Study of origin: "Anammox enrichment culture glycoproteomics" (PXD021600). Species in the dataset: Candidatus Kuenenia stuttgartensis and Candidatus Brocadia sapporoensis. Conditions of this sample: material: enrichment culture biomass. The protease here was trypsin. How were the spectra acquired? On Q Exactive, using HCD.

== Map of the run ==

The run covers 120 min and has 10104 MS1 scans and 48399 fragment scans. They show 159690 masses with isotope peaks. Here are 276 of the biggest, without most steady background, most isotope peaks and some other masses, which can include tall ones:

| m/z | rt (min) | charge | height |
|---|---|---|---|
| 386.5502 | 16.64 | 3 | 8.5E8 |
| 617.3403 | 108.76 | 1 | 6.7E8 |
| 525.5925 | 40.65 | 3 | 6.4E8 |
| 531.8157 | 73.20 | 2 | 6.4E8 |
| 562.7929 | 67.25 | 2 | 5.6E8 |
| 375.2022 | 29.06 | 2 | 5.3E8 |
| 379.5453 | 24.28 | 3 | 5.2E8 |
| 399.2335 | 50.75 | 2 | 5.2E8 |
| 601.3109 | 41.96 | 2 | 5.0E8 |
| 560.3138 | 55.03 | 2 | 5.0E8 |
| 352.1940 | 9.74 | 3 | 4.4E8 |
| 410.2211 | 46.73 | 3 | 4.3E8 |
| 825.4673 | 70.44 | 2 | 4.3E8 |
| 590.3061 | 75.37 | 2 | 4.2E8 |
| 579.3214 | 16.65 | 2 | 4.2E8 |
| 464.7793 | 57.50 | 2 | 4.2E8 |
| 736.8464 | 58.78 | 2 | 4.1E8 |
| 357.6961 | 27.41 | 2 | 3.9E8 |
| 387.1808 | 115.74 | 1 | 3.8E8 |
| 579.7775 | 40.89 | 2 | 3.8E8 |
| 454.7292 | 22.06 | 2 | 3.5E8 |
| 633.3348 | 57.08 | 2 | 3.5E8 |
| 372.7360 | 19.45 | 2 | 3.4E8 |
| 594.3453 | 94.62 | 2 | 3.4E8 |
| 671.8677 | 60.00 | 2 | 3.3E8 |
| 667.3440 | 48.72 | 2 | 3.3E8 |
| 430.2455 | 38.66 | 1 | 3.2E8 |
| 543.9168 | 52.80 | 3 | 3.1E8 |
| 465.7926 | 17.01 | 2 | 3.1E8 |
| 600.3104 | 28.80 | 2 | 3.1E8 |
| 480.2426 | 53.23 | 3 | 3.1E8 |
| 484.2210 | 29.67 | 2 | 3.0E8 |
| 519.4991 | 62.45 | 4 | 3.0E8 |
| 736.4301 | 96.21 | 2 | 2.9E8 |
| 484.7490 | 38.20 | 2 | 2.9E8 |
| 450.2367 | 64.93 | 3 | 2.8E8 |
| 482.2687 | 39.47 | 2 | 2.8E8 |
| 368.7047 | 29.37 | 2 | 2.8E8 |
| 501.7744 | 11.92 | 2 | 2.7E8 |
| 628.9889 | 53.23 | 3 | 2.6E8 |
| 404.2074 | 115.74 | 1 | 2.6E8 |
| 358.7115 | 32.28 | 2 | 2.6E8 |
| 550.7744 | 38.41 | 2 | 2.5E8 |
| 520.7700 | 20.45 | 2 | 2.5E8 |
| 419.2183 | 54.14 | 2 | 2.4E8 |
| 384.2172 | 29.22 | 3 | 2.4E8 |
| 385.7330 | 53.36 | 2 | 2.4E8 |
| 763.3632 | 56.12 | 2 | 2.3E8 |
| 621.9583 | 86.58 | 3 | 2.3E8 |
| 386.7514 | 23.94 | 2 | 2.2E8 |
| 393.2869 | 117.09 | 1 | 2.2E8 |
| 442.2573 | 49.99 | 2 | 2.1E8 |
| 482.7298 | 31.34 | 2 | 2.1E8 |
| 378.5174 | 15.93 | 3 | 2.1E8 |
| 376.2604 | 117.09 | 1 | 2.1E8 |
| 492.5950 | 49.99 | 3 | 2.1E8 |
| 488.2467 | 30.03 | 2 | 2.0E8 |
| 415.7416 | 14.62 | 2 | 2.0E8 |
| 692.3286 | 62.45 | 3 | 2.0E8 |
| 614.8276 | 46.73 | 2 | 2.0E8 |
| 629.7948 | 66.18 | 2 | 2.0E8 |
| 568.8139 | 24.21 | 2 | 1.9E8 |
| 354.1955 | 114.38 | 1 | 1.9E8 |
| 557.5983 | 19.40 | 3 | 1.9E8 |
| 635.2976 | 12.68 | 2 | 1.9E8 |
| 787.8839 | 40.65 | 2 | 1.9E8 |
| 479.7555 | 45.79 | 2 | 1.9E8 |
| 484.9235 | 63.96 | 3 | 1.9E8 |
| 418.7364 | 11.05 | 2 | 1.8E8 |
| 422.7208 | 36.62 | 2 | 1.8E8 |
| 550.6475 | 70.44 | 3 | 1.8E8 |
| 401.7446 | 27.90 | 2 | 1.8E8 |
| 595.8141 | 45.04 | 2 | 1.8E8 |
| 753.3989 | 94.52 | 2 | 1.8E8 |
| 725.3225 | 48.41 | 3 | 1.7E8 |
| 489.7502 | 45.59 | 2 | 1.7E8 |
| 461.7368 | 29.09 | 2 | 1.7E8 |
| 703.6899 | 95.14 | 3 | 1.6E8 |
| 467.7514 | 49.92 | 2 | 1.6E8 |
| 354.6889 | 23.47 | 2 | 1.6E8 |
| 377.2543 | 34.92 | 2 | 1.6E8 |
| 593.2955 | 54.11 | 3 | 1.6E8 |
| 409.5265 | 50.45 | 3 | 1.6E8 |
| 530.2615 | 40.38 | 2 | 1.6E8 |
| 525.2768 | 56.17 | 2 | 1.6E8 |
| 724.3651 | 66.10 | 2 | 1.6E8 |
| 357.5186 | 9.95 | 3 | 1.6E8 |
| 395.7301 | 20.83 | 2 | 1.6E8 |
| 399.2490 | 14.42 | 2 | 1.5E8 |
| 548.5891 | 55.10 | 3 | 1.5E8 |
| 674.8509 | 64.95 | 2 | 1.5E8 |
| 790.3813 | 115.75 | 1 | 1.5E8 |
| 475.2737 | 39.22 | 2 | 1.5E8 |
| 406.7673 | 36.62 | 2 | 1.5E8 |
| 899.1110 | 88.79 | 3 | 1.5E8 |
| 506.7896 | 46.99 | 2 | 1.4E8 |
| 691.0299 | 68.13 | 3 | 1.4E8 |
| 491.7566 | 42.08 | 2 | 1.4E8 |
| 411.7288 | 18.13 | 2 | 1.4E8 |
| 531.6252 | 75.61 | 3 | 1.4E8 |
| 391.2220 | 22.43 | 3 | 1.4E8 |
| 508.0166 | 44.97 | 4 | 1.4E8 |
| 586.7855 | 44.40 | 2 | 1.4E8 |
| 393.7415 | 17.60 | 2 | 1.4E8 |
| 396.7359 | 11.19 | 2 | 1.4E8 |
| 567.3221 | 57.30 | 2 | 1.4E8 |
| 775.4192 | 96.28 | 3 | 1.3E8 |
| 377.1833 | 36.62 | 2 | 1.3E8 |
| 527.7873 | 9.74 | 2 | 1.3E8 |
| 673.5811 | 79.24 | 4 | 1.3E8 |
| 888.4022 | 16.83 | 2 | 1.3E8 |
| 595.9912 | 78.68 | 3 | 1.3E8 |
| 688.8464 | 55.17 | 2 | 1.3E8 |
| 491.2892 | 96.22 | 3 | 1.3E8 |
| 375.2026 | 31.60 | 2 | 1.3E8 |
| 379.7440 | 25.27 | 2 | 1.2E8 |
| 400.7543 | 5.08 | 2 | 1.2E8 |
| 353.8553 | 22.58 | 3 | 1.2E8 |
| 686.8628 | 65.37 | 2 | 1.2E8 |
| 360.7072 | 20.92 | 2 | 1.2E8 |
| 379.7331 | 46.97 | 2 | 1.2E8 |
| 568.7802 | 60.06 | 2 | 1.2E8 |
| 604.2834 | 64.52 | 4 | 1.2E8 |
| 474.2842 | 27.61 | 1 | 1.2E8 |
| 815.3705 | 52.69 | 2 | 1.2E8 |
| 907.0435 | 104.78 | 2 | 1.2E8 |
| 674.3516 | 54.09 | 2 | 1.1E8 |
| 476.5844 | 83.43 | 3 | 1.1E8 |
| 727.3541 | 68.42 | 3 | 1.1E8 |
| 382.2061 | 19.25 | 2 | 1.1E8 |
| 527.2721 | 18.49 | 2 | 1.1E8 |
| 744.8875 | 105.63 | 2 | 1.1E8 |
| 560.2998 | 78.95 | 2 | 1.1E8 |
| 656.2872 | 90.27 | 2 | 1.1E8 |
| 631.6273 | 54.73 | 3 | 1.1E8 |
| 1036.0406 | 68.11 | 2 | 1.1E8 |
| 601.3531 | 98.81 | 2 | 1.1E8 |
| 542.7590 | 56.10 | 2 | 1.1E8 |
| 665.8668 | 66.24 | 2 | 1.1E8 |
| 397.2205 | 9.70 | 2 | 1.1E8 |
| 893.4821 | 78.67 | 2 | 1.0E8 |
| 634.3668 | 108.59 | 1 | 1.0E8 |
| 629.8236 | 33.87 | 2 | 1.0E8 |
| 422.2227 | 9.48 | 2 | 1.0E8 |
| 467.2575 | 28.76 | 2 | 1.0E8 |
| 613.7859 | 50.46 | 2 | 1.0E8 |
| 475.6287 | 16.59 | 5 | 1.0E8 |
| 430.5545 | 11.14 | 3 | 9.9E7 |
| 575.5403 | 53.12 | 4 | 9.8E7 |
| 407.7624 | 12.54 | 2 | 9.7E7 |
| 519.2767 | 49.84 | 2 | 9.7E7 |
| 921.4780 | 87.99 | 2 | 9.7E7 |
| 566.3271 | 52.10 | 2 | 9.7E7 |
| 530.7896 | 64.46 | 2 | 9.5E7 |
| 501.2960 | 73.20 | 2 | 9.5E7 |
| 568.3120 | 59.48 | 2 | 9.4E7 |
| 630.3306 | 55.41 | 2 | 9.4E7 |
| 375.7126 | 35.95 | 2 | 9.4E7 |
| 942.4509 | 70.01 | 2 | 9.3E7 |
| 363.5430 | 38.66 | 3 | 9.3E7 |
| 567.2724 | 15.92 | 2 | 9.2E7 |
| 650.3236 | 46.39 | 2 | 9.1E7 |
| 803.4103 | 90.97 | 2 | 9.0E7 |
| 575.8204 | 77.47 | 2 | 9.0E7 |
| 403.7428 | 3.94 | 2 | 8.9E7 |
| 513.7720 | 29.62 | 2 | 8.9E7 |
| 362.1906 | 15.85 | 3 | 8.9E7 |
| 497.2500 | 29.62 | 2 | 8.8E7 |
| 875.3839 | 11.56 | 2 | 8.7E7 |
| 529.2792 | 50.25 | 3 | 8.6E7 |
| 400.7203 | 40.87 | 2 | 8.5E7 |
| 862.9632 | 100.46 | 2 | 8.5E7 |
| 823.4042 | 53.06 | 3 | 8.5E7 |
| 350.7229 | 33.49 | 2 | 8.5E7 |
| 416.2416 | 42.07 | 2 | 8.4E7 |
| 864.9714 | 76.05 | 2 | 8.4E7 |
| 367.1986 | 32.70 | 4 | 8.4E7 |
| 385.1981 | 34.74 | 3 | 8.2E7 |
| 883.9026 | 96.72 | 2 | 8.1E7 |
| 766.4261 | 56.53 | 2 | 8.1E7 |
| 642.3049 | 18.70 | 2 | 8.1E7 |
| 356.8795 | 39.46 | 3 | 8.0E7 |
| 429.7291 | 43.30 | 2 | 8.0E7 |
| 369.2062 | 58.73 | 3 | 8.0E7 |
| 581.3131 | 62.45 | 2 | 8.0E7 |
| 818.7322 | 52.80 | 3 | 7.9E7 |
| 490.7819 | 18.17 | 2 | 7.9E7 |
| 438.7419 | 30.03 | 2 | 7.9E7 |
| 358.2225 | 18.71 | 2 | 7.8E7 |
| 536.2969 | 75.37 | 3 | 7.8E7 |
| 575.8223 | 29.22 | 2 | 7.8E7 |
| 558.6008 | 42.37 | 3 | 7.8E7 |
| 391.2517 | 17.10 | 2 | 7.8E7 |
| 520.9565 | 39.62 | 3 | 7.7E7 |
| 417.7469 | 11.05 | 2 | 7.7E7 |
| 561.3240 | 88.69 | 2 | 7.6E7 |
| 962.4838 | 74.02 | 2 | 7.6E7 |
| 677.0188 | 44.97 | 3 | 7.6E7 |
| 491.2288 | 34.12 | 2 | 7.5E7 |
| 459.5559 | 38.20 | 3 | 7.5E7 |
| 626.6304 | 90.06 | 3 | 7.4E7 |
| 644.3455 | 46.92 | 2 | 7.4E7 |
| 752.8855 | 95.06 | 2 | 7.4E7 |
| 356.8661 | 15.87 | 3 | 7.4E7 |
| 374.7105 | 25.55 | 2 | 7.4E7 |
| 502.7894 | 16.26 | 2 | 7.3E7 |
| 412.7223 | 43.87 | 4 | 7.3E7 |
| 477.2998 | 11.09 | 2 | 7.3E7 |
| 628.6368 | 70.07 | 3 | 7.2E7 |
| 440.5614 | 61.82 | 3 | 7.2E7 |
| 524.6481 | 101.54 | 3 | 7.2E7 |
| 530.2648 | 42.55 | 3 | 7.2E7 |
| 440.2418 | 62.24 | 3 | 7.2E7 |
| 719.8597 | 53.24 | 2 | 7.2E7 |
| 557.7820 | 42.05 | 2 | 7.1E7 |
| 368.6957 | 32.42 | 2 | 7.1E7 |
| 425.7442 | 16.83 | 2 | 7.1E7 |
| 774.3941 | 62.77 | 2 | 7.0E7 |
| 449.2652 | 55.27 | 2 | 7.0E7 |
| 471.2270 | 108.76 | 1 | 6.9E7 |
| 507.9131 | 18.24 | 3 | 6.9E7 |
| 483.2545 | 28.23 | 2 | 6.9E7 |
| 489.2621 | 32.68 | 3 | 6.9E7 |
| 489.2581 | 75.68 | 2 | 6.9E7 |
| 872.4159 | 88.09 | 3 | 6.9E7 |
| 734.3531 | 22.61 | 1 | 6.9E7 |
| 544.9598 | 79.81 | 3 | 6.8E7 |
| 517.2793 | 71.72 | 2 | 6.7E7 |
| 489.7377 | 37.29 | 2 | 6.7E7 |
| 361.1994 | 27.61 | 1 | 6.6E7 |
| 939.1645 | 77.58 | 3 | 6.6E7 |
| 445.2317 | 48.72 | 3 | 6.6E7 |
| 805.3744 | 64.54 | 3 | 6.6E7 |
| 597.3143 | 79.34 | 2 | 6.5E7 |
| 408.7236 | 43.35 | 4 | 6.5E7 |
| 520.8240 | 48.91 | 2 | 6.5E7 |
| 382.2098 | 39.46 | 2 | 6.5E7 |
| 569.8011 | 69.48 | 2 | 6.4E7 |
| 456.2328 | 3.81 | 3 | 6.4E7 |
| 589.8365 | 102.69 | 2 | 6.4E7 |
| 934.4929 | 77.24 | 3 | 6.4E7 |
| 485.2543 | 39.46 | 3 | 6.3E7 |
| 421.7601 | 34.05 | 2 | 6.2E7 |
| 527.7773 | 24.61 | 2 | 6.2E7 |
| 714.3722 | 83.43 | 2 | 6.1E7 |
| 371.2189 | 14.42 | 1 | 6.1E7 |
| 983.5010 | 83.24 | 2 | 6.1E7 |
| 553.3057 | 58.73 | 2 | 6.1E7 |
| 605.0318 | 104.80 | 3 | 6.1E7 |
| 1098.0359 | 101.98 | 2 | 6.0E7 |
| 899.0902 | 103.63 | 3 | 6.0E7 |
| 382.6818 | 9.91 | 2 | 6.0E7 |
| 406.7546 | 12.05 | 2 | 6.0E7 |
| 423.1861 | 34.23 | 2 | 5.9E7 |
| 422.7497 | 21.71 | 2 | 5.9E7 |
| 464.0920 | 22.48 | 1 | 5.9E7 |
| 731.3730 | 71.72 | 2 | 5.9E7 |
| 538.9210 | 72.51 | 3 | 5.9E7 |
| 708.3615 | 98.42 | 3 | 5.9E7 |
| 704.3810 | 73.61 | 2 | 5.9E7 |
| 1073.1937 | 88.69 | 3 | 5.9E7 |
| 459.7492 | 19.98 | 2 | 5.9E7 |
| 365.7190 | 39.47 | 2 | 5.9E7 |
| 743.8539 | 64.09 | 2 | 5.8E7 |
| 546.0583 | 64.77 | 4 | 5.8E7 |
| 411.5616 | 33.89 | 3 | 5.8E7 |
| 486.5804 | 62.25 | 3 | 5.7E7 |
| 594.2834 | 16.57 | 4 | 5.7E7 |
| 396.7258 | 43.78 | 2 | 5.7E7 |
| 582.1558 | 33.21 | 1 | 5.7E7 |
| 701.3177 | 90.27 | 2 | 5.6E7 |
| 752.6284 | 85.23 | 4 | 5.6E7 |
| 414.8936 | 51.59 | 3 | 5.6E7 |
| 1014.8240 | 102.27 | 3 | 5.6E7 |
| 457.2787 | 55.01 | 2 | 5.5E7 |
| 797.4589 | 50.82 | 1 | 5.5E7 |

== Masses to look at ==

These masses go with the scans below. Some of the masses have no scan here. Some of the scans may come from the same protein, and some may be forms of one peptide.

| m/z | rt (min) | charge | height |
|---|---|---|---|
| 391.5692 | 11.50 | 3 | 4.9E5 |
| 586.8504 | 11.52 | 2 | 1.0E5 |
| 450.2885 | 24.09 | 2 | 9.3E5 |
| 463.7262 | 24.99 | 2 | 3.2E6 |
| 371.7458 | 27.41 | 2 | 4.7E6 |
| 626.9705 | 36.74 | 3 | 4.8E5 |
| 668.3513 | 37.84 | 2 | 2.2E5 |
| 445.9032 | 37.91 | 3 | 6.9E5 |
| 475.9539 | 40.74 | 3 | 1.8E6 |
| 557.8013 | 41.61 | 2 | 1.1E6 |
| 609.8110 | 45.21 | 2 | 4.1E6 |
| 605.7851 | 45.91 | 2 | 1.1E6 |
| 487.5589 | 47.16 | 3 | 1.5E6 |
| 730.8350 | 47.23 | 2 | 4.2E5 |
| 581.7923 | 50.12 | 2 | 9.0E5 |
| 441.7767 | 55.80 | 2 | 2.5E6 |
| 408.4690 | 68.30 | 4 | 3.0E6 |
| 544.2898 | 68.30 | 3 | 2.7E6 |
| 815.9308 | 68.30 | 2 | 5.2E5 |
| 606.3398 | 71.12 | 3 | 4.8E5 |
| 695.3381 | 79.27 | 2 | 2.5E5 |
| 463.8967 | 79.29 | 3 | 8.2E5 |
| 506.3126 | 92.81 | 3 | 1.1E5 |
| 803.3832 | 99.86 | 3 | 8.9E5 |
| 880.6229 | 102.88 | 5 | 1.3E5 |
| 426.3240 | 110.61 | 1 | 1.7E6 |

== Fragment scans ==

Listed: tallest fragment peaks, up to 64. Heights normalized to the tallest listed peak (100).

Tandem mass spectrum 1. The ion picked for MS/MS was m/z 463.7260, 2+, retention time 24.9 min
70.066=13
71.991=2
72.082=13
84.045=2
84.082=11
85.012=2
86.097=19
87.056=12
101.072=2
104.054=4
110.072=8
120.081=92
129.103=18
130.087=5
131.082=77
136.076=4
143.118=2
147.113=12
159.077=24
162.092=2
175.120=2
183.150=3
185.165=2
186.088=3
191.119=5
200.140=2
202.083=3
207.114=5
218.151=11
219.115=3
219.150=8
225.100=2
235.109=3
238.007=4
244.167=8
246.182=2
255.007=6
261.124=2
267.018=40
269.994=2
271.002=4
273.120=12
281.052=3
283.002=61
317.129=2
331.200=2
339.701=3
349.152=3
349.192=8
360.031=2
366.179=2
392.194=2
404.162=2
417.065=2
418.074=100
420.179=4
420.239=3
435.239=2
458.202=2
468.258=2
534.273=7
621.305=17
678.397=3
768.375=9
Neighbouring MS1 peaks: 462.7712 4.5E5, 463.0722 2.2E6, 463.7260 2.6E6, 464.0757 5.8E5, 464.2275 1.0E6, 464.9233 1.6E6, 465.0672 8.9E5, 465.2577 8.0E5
Peptide matches:
  SAFSNAMAK | 99%
Source protein: Coiled coil domain-containing protein (KsCSTR_30960, Q1Q540, Kuenenia stuttgartiensis)
Peaks accounted for: 84.082 is imm. K-NH3; 87.056 is imm. N; 104.054 is imm. M; 120.081 is imm. F; 129.103 is y1-H2O; 130.087 is y1-NH3; 131.082 is a2; 147.113 is y1; 159.077 is b2; 200.140 is y2-H2O; 218.151 is y2; 273.120 is int SNA; 317.129 is int NAM; 349.152 is int FSN; 349.192 is y3; 404.162 is int SNAM; 534.273 is y5; 621.305 is y6; 768.375 is y7

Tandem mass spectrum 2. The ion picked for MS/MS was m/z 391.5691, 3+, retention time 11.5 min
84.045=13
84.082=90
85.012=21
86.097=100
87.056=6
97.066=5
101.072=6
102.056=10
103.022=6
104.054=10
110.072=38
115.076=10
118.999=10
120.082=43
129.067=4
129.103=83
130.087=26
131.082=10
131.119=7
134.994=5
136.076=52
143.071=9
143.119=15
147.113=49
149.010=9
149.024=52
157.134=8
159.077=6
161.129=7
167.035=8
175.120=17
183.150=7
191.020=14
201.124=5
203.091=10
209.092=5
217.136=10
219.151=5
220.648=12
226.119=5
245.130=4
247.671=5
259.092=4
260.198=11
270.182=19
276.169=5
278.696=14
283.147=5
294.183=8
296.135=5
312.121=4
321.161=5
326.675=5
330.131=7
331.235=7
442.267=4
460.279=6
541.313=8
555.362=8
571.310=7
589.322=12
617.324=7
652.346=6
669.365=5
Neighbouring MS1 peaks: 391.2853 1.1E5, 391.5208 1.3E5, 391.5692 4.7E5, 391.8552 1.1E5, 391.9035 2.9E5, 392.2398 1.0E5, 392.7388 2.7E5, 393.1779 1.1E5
Peptide matches:
  KKEVVEEALK | 95%
Source protein: Alternative oxidase (KsCSTR_27790, Q1Q0P4, Kuenenia stuttgartiensis)
Peaks accounted for: 84.045 is imm. E-H2O; 84.082 is imm. K-NH3; 86.097 is imm. L/I; 102.056 is imm. E; 129.103 is b2++; 130.087 is y1-NH3; 147.113 is y1; 260.198 is y2; 312.121 is int EEA-H2O; 330.131 is int EEA; 331.235 is y3; 442.267 is y4-H2O; 460.279 is y4; 571.310 is y5-H2O; 589.322 is y5

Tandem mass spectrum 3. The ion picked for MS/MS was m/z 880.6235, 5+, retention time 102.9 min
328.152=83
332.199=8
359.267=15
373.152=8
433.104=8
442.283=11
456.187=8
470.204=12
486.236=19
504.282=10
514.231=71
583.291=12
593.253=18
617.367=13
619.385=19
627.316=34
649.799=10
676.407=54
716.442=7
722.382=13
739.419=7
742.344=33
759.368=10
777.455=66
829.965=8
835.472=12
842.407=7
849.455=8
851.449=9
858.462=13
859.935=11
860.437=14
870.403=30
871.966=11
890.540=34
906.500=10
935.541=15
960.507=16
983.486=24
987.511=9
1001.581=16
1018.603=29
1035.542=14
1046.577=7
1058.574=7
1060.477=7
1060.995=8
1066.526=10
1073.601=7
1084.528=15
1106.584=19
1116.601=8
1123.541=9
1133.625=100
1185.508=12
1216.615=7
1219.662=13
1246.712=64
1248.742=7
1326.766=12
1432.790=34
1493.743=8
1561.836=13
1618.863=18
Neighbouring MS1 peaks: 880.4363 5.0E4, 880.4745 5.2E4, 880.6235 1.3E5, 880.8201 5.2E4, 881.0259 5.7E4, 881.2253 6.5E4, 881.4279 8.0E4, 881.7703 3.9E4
Peptide matches:
  AFLFNAEFEDHAEHVYAQFVAENPQWEDQPVHNELVK with an M+1 precursor | 55%
  something unlisted | 45%
Source protein: Alternative oxidase (KsCSTR_27790, Q1Q0P4, Kuenenia stuttgartiensis), if the peptide is right
Peaks accounted for: 332.199 is b3; 359.267 is y3; 722.382 is y6-NH3; 739.419 is y6; 859.935 is y14++; 860.437 is y14++ isotope; 870.403 is b15-H2O++; 935.541 is y8; 1046.577 is y9-NH3; 1060.477 is b18++; 1066.526 is y18++; 1493.743 is y12

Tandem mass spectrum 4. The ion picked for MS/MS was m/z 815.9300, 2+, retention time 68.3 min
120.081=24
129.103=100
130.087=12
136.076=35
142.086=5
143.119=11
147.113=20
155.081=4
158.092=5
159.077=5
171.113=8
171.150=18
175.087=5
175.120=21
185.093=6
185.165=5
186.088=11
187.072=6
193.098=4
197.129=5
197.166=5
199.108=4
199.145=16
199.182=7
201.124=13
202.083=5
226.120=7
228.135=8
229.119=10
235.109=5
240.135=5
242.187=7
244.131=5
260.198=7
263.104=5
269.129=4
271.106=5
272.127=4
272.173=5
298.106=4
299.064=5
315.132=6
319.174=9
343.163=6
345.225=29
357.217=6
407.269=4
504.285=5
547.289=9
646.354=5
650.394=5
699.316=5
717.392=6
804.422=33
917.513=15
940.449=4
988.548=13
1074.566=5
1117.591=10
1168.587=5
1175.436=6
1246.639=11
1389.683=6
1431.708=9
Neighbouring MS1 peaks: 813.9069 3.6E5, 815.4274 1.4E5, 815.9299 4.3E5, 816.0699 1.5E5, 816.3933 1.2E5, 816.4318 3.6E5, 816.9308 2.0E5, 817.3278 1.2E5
Peptide matches:
  LKDAENFYKDFLK | 99%
Source protein: Conserved hypothetical thioredoxin protein (KsCSTR_03830, Q1PXU8, Kuenenia stuttgartiensis)
Peaks accounted for: 120.081 is imm. F; 129.103 is y1-H2O; 130.087 is y1-NH3; 136.076 is imm. Y; 147.113 is y1; 242.187 is b2; 260.198 is y2; 315.132 is int AEN; 357.217 is b3; 407.269 is y3; 504.285 is y4-H2O; 650.394 is y5; 1074.566 is y8; 1389.683 is y11

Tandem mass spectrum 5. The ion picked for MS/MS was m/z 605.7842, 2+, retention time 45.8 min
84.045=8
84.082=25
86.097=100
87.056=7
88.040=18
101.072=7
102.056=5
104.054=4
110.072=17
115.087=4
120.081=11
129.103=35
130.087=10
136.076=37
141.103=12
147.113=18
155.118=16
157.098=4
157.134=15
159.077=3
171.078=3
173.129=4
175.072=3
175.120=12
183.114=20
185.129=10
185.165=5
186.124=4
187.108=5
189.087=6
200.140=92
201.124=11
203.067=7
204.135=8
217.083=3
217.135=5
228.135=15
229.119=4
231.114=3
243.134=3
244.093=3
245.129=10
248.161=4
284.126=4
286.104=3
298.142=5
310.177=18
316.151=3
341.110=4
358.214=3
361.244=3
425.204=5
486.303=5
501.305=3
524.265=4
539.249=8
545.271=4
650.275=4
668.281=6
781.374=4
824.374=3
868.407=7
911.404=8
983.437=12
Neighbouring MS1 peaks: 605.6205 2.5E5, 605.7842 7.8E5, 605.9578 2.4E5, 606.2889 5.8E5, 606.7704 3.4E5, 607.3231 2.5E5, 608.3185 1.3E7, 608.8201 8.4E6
Peptide matches:
  NIDSLENDYK | 99%
Source protein: Coiled coil domain-containing protein (KsCSTR_30960, Q1Q540, Kuenenia stuttgartiensis)
Peaks accounted for: 84.045 is imm. E-H2O; 84.082 is imm. K-NH3; 86.097 is imm. L/I; 87.056 is a1; 88.040 is imm. D; 102.056 is imm. E; 129.103 is y1-H2O; 130.087 is y1-NH3; 136.076 is imm. Y; 147.113 is y1; 173.129 is int SL-CO; 175.072 is int DS-CO; 183.114 is int SL-H2O; 200.140 is a2; 201.124 is int SL; 203.067 is int DS; 228.135 is b2; 229.119 is int ID; 243.134 is int LE; 244.093 is int EN; 298.142 is int IDS-H2O; 310.177 is y2; 316.151 is int IDS; 425.204 is y3; 539.249 is y4; 650.275 is y5-H2O; 781.374 is y6; 868.407 is y7; 983.437 is y8

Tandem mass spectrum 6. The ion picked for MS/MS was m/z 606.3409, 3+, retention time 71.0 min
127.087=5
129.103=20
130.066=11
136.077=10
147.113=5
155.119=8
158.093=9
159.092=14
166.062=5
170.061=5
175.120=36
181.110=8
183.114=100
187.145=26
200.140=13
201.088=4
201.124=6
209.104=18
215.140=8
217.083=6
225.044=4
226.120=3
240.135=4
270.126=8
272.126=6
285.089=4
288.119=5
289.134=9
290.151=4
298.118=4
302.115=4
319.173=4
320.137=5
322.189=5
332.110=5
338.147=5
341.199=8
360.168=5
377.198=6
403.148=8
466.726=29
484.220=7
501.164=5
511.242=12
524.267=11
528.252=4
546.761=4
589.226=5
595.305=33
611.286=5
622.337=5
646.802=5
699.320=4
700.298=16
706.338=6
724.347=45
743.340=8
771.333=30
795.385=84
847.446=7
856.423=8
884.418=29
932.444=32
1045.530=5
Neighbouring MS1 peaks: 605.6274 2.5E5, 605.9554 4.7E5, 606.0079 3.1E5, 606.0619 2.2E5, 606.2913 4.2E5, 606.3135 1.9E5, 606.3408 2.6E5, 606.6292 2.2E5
Peptide matches:
  TIAALKEIEPQAAASFR with an M+1 precursor | 30%
  something unlisted | 70%
Source protein: Conserved hypothetical thioredoxin protein (KsCSTR_03830, Q1PXU8, Kuenenia stuttgartiensis), if the peptide is right
Peaks accounted for: 158.093 is y1-NH3; 175.120 is y1; 187.145 is a2; 215.140 is b2; 322.189 is y2; 622.337 is y6; 847.446 is y8

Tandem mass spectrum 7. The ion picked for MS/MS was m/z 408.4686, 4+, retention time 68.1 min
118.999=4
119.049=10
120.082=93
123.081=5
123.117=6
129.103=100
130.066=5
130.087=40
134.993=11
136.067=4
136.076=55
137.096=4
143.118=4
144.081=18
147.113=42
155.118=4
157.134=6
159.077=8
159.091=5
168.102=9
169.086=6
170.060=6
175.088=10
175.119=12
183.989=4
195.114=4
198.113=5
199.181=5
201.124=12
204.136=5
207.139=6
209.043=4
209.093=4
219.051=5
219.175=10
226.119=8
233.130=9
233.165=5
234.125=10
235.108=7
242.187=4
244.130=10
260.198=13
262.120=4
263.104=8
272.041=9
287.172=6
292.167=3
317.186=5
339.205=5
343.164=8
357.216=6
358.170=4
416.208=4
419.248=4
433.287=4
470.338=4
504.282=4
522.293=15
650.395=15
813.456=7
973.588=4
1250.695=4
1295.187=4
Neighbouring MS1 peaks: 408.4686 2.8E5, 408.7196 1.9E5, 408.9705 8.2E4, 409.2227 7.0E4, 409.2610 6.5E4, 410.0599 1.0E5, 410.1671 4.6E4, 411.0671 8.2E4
The same neutral mass as scan 4, at another charge and at about the same time. The peaks in common include that scan's b2, b3, y1, y2 and y5.
Peptide matches:
  LKDAENFYKDFLK | 99%
Source protein: Conserved hypothetical thioredoxin protein (KsCSTR_03830, Q1PXU8, Kuenenia stuttgartiensis)
Peaks accounted for: 120.082 is imm. F; 129.103 is y1-H2O; 130.087 is y1-NH3; 136.076 is imm. Y; 147.113 is y1; 204.136 is y3++; 234.125 is int NF-CO; 235.108 is int DF-CO; 242.187 is b2; 244.130 is int KD; 260.198 is y2; 262.120 is int NF; 263.104 is int DF; 292.167 is int YK; 317.186 is y5-NH3++; 339.205 is b3-H2O; 357.216 is b3; 504.282 is y4-H2O; 522.293 is y4; 650.395 is y5; 813.456 is y6

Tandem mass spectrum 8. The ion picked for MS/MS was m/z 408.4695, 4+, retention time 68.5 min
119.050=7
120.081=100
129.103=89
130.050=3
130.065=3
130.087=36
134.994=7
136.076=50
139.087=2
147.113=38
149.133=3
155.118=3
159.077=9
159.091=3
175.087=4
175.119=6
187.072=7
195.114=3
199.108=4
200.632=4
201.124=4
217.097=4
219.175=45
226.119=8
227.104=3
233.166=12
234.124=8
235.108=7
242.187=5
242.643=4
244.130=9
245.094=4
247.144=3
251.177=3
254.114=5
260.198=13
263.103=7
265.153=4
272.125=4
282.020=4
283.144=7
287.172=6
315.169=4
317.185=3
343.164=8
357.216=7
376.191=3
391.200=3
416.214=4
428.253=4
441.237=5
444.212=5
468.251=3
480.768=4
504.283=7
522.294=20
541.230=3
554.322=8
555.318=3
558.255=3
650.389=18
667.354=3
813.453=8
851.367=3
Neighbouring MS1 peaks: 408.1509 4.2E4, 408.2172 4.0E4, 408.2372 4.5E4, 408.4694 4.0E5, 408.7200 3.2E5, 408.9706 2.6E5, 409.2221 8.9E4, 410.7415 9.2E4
The same neutral mass as scan 4, in a different charge state and at about the same time. Recurring here: scan 4's b2, b3, y1, y2 and y5.
Peptide matches:
  LKDAENFYKDFLK | 99%
Source protein: Conserved hypothetical thioredoxin protein (KsCSTR_03830, Q1PXU8, Kuenenia stuttgartiensis)
Peaks accounted for: 120.081 is imm. F; 129.103 is y1-H2O; 130.087 is y1-NH3; 136.076 is imm. Y; 147.113 is y1; 159.077 is int DA-CO; 187.072 is int DA; 235.108 is int DF-CO; 242.187 is b2; 244.130 is int KD; 260.198 is y2; 263.103 is int DF; 315.169 is int KDA; 317.185 is y5-NH3++; 357.216 is b3; 376.191 is int DFL; 391.200 is int KDF; 428.253 is b4; 444.212 is int KDAE; 480.768 is y7++; 504.283 is y4-H2O; 522.294 is y4; 650.389 is y5; 813.453 is y6

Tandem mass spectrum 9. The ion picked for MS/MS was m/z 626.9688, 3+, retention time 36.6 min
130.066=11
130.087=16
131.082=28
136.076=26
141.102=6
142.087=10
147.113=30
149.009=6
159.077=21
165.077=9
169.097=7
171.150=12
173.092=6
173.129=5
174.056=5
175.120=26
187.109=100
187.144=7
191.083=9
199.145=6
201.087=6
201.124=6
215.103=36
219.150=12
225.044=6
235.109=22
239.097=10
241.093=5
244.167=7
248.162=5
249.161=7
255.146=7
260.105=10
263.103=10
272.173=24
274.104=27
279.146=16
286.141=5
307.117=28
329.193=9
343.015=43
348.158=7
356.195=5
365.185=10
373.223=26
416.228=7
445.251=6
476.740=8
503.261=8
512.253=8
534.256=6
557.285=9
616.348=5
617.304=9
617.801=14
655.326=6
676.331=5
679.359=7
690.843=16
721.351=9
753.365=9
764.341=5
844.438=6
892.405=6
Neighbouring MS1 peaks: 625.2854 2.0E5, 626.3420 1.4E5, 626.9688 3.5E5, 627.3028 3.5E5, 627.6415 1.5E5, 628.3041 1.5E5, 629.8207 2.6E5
Peptide matches: unknown

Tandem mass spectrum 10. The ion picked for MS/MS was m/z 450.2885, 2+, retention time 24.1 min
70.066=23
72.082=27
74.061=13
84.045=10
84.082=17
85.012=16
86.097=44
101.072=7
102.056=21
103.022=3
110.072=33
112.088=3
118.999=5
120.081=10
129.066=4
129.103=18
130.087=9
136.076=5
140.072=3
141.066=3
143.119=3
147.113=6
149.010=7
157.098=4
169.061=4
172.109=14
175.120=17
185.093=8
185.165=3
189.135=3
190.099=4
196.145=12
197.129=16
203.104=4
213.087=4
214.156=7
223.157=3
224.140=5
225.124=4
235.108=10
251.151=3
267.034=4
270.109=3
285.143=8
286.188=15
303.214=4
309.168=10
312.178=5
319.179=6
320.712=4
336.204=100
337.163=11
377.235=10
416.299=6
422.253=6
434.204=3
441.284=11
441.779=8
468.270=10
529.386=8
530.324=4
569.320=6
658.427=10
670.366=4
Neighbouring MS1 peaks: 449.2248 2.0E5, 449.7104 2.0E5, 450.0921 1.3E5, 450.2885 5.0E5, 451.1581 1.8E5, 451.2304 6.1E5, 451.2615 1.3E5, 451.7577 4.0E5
Peptide matches:
  QLELLRK | 95%
Source protein: Conserved hypothetical thioredoxin protein (KsCSTR_03830, Q1PXU8, Kuenenia stuttgartiensis)
Peaks accounted for: 84.045 is imm. E-H2O; 84.082 is imm. K-NH3; 86.097 is imm. L/I; 101.072 is a1; 102.056 is imm. E; 112.088 is imm. R-NH3; 129.103 is y1-H2O; 130.087 is y1-NH3; 147.113 is y1; 214.156 is a2; 224.140 is b2-H2O; 225.124 is b2-NH3; 286.188 is y2-NH3; 303.214 is y2; 320.712 is y5-H2O++; 377.235 is b6++; 416.299 is y3; 441.284 is p-H2O++; 441.779 is p-NH3++; 529.386 is y4; 658.427 is y5

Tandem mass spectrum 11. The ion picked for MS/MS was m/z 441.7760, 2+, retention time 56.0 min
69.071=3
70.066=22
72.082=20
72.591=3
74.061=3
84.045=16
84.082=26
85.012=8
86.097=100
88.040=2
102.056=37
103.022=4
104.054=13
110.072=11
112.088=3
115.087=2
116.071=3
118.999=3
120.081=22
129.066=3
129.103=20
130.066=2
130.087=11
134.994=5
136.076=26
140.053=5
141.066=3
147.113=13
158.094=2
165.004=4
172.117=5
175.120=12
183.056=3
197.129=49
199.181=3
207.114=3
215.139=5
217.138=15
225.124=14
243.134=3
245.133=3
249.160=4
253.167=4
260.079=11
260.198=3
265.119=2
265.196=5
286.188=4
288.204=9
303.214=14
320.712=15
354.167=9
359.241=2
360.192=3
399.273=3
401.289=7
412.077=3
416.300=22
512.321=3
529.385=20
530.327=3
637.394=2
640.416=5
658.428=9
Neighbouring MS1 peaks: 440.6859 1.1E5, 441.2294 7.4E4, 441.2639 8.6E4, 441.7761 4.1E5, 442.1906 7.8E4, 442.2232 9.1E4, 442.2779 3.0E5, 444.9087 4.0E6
Compared with scan 10, this peptide measures about 17.02 Da lighter. Shared peaks include scan 10's y1, y2, y3, y4 and y5.
Peptide matches:
  [Gln->pyro-Glu]-QLELLRK | 95%
Source protein: Conserved hypothetical thioredoxin protein (KsCSTR_03830, Q1PXU8, Kuenenia stuttgartiensis)
Peaks accounted for: 84.045 is a1; 84.082 is imm. K-NH3; 86.097 is imm. L/I; 102.056 is imm. E; 112.088 is imm. R-NH3; 129.103 is y1-H2O; 130.087 is y1-NH3; 147.113 is y1; 197.129 is a2; 207.114 is b2-H2O; 215.139 is int LE-CO; 225.124 is b2; 243.134 is int LE; 265.196 is y4++; 286.188 is y2-NH3; 303.214 is y2; 320.712 is y5-H2O++; 354.167 is b3; 399.273 is y3-NH3; 416.300 is y3; 512.321 is int ELLR; 529.385 is y4; 640.416 is y5-H2O; 658.428 is y5

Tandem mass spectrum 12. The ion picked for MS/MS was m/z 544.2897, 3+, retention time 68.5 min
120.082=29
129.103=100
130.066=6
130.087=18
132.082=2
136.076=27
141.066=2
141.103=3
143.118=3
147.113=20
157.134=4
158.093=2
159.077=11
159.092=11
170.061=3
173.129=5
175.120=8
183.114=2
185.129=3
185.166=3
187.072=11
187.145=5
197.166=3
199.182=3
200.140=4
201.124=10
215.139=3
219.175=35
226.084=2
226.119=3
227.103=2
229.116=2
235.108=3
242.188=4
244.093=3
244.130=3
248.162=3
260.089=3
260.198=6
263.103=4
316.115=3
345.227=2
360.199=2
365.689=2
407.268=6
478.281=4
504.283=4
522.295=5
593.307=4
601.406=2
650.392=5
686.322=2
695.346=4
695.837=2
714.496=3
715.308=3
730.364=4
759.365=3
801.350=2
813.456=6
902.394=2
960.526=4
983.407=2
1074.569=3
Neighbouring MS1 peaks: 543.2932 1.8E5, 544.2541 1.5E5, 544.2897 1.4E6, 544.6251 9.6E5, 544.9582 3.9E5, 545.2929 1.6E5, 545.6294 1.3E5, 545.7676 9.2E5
Same neutral mass as scan 8, in a different charge state and at about the same time. The peaks in common include scan 8's b2, y1, y2, y4, y5 and y6.
Peptide matches:
  LKDAENFYKDFLK | 99%
Source protein: Conserved hypothetical thioredoxin protein (KsCSTR_03830, Q1PXU8, Kuenenia stuttgartiensis)
Peaks accounted for: 120.082 is imm. F; 129.103 is y1-H2O; 130.087 is y1-NH3; 136.076 is imm. Y; 147.113 is y1; 242.188 is b2; 260.198 is y2; 316.115 is int DAE; 407.268 is y3; 504.283 is y4-H2O; 522.295 is y4; 593.307 is y9-H2O++; 650.392 is y5; 695.346 is y11++; 813.456 is y6; 960.526 is y7; 1074.569 is y8

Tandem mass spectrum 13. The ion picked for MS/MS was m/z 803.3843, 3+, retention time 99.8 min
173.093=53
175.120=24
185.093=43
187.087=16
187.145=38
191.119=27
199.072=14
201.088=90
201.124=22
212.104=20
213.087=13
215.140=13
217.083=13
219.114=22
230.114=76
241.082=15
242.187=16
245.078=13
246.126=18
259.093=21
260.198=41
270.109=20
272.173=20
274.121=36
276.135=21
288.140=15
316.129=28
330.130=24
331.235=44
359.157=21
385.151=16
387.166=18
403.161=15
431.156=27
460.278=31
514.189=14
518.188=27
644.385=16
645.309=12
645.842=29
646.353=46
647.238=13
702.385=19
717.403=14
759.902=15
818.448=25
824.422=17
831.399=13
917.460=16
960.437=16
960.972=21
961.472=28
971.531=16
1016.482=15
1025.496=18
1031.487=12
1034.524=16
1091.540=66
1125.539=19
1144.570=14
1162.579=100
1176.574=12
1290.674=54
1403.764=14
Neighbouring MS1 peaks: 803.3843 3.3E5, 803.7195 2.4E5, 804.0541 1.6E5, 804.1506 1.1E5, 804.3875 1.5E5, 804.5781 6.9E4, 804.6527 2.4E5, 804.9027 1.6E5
Peptide matches:
  SAAEESWEDIKAGSETAWEALK | 99%
Source protein: Coiled coil domain-containing protein (KsCSTR_30960, Q1Q540, Kuenenia stuttgartiensis)
Peaks accounted for: 173.093 is int TA; 199.072 is int ES-H2O; 201.088 is int AE; 212.104 is b3-H2O; 217.083 is int ES; 230.114 is b3; 241.082 is int EE-H2O; 242.187 is y2-H2O; 245.078 is int ED; 246.126 is int SW-CO; 259.093 is int EE; 260.198 is y2; 274.121 is int SW; 316.129 is int WE; 330.130 is int AEE; 331.235 is y3; 359.157 is b4; 385.151 is int ESW-H2O; 387.166 is int AWE; 403.161 is int ESW; 431.156 is int WED; 460.278 is y4; 518.188 is int SWED; 645.842 is y12++; 646.353 is y5; 702.385 is y13++; 717.403 is y6; 759.902 is y14++; 818.448 is y7; 824.422 is y15++; 917.460 is y16++; 960.972 is y17++; 961.472 is y17++ isotope; 1016.482 is y18-H2O++; 1025.496 is y18++; 1034.524 is y9; 1091.540 is y10; 1125.539 is y20++; 1144.570 is y11-H2O; 1162.579 is y11; 1290.674 is y12; 1403.764 is y13

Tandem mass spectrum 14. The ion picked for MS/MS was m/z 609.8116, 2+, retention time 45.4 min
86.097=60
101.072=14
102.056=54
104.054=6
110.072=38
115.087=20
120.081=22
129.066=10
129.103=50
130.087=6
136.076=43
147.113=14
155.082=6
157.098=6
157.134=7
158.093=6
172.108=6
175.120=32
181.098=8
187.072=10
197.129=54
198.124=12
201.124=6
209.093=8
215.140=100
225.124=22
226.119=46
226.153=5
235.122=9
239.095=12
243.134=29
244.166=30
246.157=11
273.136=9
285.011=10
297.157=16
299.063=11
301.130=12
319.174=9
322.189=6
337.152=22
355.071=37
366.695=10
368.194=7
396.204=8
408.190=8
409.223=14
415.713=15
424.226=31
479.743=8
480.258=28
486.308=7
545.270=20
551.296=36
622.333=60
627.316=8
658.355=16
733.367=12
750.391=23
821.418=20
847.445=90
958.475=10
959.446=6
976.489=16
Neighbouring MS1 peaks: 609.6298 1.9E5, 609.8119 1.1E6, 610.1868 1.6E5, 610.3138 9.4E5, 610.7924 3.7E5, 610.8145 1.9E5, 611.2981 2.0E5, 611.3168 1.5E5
Peptide matches:
  EIEPQAAASFR | 99%
Source protein: Conserved hypothetical thioredoxin protein (KsCSTR_03830, Q1PXU8, Kuenenia stuttgartiensis)
Peaks accounted for: 86.097 is imm. L/I; 101.072 is imm. Q; 102.056 is a1; 120.081 is imm. F; 158.093 is y1-NH3; 175.120 is y1; 198.124 is int PQ-CO; 215.140 is a2; 225.124 is b2-H2O; 226.119 is int PQ; 243.134 is b2; 297.157 is int PQA; 322.189 is y2; 366.695 is y7-H2O++; 368.194 is int PQAA; 409.223 is y3; 415.713 is y8-NH3++; 424.226 is y8++; 479.743 is y9-H2O++; 480.258 is y4; 551.296 is y5; 622.333 is y6; 733.367 is y7-NH3; 750.391 is y7; 847.445 is y8; 958.475 is y9-H2O; 976.489 is y9

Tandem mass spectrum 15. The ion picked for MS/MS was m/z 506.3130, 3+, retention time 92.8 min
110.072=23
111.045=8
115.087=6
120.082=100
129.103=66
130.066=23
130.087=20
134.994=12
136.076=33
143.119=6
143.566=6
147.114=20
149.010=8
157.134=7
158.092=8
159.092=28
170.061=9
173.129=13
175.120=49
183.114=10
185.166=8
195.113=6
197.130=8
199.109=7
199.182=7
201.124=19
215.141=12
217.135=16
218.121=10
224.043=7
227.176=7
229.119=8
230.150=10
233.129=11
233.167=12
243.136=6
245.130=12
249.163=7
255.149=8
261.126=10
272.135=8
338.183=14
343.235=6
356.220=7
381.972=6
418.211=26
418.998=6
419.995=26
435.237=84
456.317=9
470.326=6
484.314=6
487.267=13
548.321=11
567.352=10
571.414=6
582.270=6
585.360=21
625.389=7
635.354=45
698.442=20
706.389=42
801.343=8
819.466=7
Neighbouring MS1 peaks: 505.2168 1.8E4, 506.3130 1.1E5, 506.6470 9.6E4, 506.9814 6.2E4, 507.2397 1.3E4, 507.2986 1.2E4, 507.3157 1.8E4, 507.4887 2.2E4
Peptide matches:
  TKLIEILASIPYR | 99%
Source protein: Alternative oxidase (KsCSTR_27790, Q1Q0P4, Kuenenia stuttgartiensis)
Peaks accounted for: 136.076 is imm. Y; 158.092 is y1-NH3; 175.120 is y1; 218.121 is y3++; 230.150 is b2; 338.183 is y2; 343.235 is b3; 356.220 is int LIE; 418.211 is y3-NH3; 435.237 is y3; 456.317 is b4; 484.314 is int KLIE; 548.321 is y4; 567.352 is b5-H2O; 585.360 is b5; 635.354 is y5; 698.442 is b6; 706.389 is y6; 819.466 is y7

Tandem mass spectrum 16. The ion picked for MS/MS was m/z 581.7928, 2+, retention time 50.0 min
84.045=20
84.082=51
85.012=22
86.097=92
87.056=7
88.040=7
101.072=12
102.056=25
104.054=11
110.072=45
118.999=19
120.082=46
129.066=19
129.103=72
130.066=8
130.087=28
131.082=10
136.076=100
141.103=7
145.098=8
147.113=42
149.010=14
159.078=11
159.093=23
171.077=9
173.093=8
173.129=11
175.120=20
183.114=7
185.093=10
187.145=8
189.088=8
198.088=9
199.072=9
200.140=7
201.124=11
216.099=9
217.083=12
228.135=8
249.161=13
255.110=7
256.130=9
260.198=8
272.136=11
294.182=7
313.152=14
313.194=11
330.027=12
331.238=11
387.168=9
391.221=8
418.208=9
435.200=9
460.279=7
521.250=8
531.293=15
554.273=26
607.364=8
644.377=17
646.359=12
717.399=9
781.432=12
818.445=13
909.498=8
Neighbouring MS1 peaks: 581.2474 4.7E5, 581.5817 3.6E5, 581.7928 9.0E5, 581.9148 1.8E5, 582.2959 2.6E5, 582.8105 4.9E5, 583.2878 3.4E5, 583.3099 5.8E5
Compared with scan 13, the neutral mass is about 1245.56 Da lighter. Recurring here: that scan's y2, y3, y4, y5, y6 and y7.
Peptide matches:
  AGSETAWEALK | 99%
Source protein: Coiled coil domain-containing protein (KsCSTR_30960, Q1Q540, Kuenenia stuttgartiensis)
Peaks accounted for: 84.045 is imm. E-H2O; 84.082 is imm. K-NH3; 86.097 is imm. L/I; 101.072 is a2; 102.056 is imm. E; 129.066 is b2; 129.103 is y1-H2O; 130.087 is y1-NH3; 147.113 is y1; 159.093 is imm. W; 198.088 is b3-H2O; 216.099 is b3; 260.198 is y2; 331.238 is y3; 387.168 is int AWE; 460.279 is y4; 646.359 is y5; 717.399 is y6; 818.445 is y7

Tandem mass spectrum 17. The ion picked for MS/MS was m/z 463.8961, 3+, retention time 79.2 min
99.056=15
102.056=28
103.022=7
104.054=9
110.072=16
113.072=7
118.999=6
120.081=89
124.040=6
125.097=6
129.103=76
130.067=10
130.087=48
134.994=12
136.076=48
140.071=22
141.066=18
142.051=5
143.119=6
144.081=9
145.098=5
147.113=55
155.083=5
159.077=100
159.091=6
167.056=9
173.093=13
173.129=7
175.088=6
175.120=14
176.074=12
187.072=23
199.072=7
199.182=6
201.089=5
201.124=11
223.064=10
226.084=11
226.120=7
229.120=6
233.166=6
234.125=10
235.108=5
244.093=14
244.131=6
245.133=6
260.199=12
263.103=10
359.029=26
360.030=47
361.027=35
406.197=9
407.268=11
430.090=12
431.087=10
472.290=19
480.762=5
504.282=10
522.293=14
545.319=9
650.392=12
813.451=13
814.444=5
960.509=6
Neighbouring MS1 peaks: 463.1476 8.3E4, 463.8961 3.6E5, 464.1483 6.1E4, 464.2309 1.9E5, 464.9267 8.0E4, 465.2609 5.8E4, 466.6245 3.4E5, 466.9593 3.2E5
Compared with scan 7, this peptide measures about 241.18 Da lighter. Shared peaks include that scan's y1, y2, y4, y5 and y6.
Peptide matches:
  DAENFYKDFLK | 99%
Source protein: Conserved hypothetical thioredoxin protein (KsCSTR_03830, Q1PXU8, Kuenenia stuttgartiensis)
Peaks accounted for: 102.056 is imm. E; 120.081 is imm. F; 129.103 is y1-H2O; 130.087 is y1-NH3; 136.076 is imm. Y; 147.113 is y1; 159.077 is a2; 173.093 is int AE-CO; 187.072 is b2; 201.089 is int AE; 226.084 is int EN-H2O; 235.108 is int DF-CO; 244.093 is int EN; 244.131 is int KD; 260.199 is y2; 263.103 is int DF; 407.268 is y3; 480.762 is y7++; 504.282 is y4-H2O; 522.293 is y4; 650.392 is y5; 813.451 is y6; 960.509 is y7

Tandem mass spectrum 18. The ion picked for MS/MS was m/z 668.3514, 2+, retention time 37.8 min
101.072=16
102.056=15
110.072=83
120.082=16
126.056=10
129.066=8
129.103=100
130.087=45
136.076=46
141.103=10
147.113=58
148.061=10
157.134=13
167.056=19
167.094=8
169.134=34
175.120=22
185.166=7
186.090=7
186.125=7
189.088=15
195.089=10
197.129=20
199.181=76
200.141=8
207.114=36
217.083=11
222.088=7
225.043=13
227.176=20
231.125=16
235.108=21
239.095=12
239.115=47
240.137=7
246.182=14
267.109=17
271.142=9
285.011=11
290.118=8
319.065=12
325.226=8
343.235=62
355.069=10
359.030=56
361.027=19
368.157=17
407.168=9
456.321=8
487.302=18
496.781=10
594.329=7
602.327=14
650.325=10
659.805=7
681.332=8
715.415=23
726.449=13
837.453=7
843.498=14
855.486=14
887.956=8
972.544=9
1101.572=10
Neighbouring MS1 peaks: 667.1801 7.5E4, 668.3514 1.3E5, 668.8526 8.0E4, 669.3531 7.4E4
Peptide matches:
  AYEEKLDAQLR | 99%
Source protein: Coiled coil domain-containing protein (KsCSTR_30960, Q1Q540, Kuenenia stuttgartiensis)
Peaks accounted for: 101.072 is imm. Q; 102.056 is imm. E; 136.076 is imm. Y; 175.120 is y1; 207.114 is a2; 235.108 is b2; 487.302 is y4; 602.327 is y5; 715.415 is y6; 843.498 is y7; 972.544 is y8; 1101.572 is y9

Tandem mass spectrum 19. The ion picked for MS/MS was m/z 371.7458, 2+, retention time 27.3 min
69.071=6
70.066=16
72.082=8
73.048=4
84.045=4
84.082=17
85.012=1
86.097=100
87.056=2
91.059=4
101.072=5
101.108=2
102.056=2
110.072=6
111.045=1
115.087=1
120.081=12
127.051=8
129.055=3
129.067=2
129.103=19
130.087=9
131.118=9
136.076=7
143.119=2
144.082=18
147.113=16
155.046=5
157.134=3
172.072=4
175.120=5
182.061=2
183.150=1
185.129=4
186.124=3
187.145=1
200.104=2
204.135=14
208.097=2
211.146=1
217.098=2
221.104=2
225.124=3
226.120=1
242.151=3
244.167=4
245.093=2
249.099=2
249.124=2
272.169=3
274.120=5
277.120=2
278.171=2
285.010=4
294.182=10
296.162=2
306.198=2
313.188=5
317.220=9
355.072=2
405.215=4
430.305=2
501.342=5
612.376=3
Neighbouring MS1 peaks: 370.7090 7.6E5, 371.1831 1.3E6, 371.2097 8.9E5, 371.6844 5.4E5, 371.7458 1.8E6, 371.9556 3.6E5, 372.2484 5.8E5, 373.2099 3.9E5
Peptide matches:
  IQALLGK | 99%
Source protein: Conserved hypothetical thioredoxin protein (KsCSTR_03830, Q1PXU8, Kuenenia stuttgartiensis)
Peaks accounted for: 84.045 is imm. Q-NH3; 84.082 is imm. K-NH3; 86.097 is imm. L/I; 101.072 is imm. Q; 101.108 is imm. K; 129.103 is y1-H2O; 130.087 is y1-NH3; 147.113 is y1; 157.134 is int AL-CO; 185.129 is int AL; 186.124 is y2-H2O; 200.104 is int QA; 204.135 is y2; 225.124 is b2-NH3; 242.151 is b2; 296.162 is b3-NH3; 313.188 is b3; 317.220 is y3; 430.305 is y4; 501.342 is y5; 612.376 is y6-NH3

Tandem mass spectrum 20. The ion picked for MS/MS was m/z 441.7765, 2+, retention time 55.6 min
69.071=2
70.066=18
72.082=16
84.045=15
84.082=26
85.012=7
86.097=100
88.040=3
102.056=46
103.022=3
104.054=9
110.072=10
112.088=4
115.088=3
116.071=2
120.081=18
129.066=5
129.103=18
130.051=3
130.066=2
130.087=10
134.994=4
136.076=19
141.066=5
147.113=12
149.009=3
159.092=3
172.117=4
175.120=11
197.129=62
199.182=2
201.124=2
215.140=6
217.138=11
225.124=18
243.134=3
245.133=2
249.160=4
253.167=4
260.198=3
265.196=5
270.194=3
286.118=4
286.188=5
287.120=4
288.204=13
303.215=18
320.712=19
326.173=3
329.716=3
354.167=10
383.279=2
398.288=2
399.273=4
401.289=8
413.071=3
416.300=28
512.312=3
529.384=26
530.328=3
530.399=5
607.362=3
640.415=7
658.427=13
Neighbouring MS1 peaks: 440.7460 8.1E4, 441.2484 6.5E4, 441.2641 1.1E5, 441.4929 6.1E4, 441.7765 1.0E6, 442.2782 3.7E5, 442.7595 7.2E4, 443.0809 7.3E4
Same precursor as scan 11 and at about the same time. Recurring here: that scan's b2, b3, y1, y2, y3, y4, y4++ and y5.
Peptide matches:
  [Gln->pyro-Glu]-QLELLRK | 95%
Source protein: Conserved hypothetical thioredoxin protein (KsCSTR_03830, Q1PXU8, Kuenenia stuttgartiensis)
Peaks accounted for: 84.045 is a1; 84.082 is imm. K-NH3; 86.097 is imm. L/I; 102.056 is imm. E; 112.088 is imm. R-NH3; 129.103 is y1-H2O; 130.087 is y1-NH3; 147.113 is y1; 197.129 is a2; 215.140 is int LE-CO; 225.124 is b2; 243.134 is int LE; 265.196 is y4++; 270.194 is int LR; 286.188 is y2-NH3; 303.215 is y2; 320.712 is y5-H2O++; 326.173 is a3; 329.716 is y5++; 354.167 is b3; 383.279 is int LLR; 398.288 is y3-H2O; 399.273 is y3-NH3; 416.300 is y3; 529.384 is y4; 640.415 is y5-H2O; 658.427 is y5

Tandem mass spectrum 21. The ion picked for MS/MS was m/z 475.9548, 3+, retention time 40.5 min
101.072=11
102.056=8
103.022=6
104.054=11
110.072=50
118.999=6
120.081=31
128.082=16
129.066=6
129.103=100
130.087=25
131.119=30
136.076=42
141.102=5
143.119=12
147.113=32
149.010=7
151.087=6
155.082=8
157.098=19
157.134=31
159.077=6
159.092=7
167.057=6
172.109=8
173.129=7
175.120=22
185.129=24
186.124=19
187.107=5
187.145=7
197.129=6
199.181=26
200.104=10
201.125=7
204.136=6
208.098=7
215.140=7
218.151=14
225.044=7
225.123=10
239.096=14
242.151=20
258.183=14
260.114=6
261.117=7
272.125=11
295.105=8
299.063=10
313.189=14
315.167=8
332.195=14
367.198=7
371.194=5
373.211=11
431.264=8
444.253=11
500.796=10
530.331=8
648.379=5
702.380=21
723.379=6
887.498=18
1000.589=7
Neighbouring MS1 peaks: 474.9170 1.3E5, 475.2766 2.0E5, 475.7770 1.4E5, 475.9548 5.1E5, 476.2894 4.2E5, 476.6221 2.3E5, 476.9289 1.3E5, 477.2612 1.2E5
Compared with scan 19, this peptide measures about 683.37 Da heavier. Shared peaks include that scan's b2, b3 and y1. Moved by the same mass: that scan's y2 to 887.498 (y9 here), y3 to 1000.589 (y10 here).
Peptide matches:
  IQALLGKGDVVNAK | 99%
Source protein: Conserved hypothetical thioredoxin protein (KsCSTR_03830, Q1PXU8, Kuenenia stuttgartiensis)
Peaks accounted for: 101.072 is imm. Q; 129.103 is y1-H2O; 130.087 is y1-NH3; 147.113 is y1; 201.125 is y2-NH3; 218.151 is y2; 225.123 is b2-NH3; 242.151 is b2; 272.125 is int GDV; 313.189 is b3; 315.167 is y3-NH3; 332.195 is y3; 371.194 is int GDVV; 431.264 is y4; 444.253 is y9++; 500.796 is y10++; 530.331 is y5; 648.379 is y13-NH3++; 702.380 is y7; 887.498 is y9; 1000.589 is y10

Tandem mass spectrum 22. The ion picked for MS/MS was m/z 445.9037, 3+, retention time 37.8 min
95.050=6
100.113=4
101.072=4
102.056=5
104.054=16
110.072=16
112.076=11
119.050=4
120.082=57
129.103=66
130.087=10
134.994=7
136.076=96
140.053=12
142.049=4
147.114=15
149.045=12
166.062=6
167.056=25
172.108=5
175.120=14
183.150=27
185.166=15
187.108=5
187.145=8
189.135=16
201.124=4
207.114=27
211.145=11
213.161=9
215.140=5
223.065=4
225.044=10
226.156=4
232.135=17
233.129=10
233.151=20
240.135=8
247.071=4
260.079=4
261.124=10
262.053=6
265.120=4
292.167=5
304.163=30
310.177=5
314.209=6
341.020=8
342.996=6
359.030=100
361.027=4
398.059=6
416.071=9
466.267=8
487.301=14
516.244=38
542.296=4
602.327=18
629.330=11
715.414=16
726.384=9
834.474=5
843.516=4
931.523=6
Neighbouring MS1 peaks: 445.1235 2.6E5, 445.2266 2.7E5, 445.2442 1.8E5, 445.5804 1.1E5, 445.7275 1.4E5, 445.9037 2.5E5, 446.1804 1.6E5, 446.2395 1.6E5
The same neutral mass as scan 18, at another charge and at about the same time. Recurring here: that scan's y1, y4, y5, y6 and y7.
Peptide matches:
  AYEEKLDAQLR | 99%
Source protein: Coiled coil domain-containing protein (KsCSTR_30960, Q1Q540, Kuenenia stuttgartiensis)
Peaks accounted for: 101.072 is imm. Q; 102.056 is imm. E; 136.076 is imm. Y; 175.120 is y1; 207.114 is a2; 487.301 is y4; 516.244 is b9-NH3++; 542.296 is y9-H2O++; 602.327 is y5; 715.414 is y6; 843.516 is y7

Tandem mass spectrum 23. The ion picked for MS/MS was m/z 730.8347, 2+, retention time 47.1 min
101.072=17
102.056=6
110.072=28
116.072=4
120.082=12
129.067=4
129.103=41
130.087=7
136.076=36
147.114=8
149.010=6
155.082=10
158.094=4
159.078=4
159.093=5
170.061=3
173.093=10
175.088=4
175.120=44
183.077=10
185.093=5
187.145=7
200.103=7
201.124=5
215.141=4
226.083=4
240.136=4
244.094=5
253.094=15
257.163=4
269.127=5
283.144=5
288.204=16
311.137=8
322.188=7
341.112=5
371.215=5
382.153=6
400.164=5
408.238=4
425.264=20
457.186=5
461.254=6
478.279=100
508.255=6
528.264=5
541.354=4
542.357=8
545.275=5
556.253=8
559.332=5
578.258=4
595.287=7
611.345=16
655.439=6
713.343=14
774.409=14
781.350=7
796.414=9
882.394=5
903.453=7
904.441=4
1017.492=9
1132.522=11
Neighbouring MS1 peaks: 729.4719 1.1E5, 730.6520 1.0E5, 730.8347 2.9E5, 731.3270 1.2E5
Peptide matches:
  EAQDNEYWHLR | 99%
Source protein: Alternative oxidase (KsCSTR_27790, Q1Q0P4, Kuenenia stuttgartiensis)
Peaks accounted for: 101.072 is imm. Q; 102.056 is a1; 110.072 is imm. H; 136.076 is imm. Y; 158.094 is y1-NH3; 159.093 is imm. W; 173.093 is a2; 175.120 is y1; 183.077 is b2-H2O; 288.204 is y2; 311.137 is b3-H2O; 408.238 is y3-NH3; 425.264 is y3; 611.345 is y4; 774.409 is y5; 903.453 is y6; 1017.492 is y7; 1132.522 is y8

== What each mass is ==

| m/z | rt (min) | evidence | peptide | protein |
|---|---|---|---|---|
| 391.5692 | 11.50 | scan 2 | KKEVVEEALK | Alternative oxidase (Q1Q0P4) |
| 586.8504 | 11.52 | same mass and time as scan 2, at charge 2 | KKEVVEEALK | Alternative oxidase (Q1Q0P4) |
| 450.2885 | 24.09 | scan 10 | QLELLRK | Conserved hypothetical thioredoxin protein (Q1PXU8) |
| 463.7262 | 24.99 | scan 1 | SAFSNAMAK | Coiled coil domain-containing protein (Q1Q540) |
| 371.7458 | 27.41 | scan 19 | IQALLGK | Conserved hypothetical thioredoxin protein (Q1PXU8) |
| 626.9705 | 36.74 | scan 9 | unknown | - |
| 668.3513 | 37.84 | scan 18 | AYEEKLDAQLR | Coiled coil domain-containing protein (Q1Q540) |
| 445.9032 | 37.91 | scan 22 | AYEEKLDAQLR | Coiled coil domain-containing protein (Q1Q540) |
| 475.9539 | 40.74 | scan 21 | IQALLGKGDVVNAK | Conserved hypothetical thioredoxin protein (Q1PXU8) |
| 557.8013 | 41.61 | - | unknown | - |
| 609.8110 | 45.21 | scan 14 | EIEPQAAASFR | Conserved hypothetical thioredoxin protein (Q1PXU8) |
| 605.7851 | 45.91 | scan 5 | NIDSLENDYK | Coiled coil domain-containing protein (Q1Q540) |
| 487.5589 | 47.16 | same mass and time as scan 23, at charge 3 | EAQDNEYWHLR | Alternative oxidase (Q1Q0P4) |
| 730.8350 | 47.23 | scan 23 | EAQDNEYWHLR | Alternative oxidase (Q1Q0P4) |
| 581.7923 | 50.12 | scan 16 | AGSETAWEALK | Coiled coil domain-containing protein (Q1Q540) |
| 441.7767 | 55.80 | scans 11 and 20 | [Gln->pyro-Glu]-QLELLRK | Conserved hypothetical thioredoxin protein (Q1PXU8) |
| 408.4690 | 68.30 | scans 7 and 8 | LKDAENFYKDFLK | Conserved hypothetical thioredoxin protein (Q1PXU8) |
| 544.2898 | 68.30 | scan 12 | LKDAENFYKDFLK | Conserved hypothetical thioredoxin protein (Q1PXU8) |
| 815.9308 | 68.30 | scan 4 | LKDAENFYKDFLK | Conserved hypothetical thioredoxin protein (Q1PXU8) |
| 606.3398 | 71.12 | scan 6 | TIAALKEIEPQAAASFR with an M+1 precursor (only a guess) | Conserved hypothetical thioredoxin protein (Q1PXU8), if the peptide is right |
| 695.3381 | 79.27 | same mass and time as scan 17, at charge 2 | DAENFYKDFLK | Conserved hypothetical thioredoxin protein (Q1PXU8) |
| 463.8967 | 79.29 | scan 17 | DAENFYKDFLK | Conserved hypothetical thioredoxin protein (Q1PXU8) |
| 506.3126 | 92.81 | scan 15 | TKLIEILASIPYR | Alternative oxidase (Q1Q0P4) |
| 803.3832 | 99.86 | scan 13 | SAAEESWEDIKAGSETAWEALK | Coiled coil domain-containing protein (Q1Q540) |
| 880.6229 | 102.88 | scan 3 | AFLFNAEFEDHAEHVYAQFVAENPQWEDQPVHNELVK with an M+1 precursor (uncertain) | Alternative oxidase (Q1Q0P4), if the peptide is right |
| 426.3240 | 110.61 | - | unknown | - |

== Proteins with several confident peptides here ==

- Scans 1, 5, 13, 16, 18 and 22: 5 peptides of Coiled coil domain-containing protein (KsCSTR_30960, Q1Q540, Kuenenia stuttgartiensis). These scans cover residues 6-16, 43-52 and 63-93 of its 96 residues.
- Scans 2, 15 and 23: 3 peptides of Alternative oxidase (KsCSTR_27790, Q1Q0P4, Kuenenia stuttgartiensis). These scans cover residues 47-59, 75-84 and 91-101 of its 229 residues. Scan 3 may belong here too.
- Scans 4, 7, 8, 10, 11, 12, 14, 17, 19, 20 and 21: 6 peptides of Conserved hypothetical thioredoxin protein (KsCSTR_03830, Q1PXU8, Kuenenia stuttgartiensis). These scans cover residues 38-44, 54-66, 127-140 and 148-158 of its 314 residues. Scan 6 may belong here too.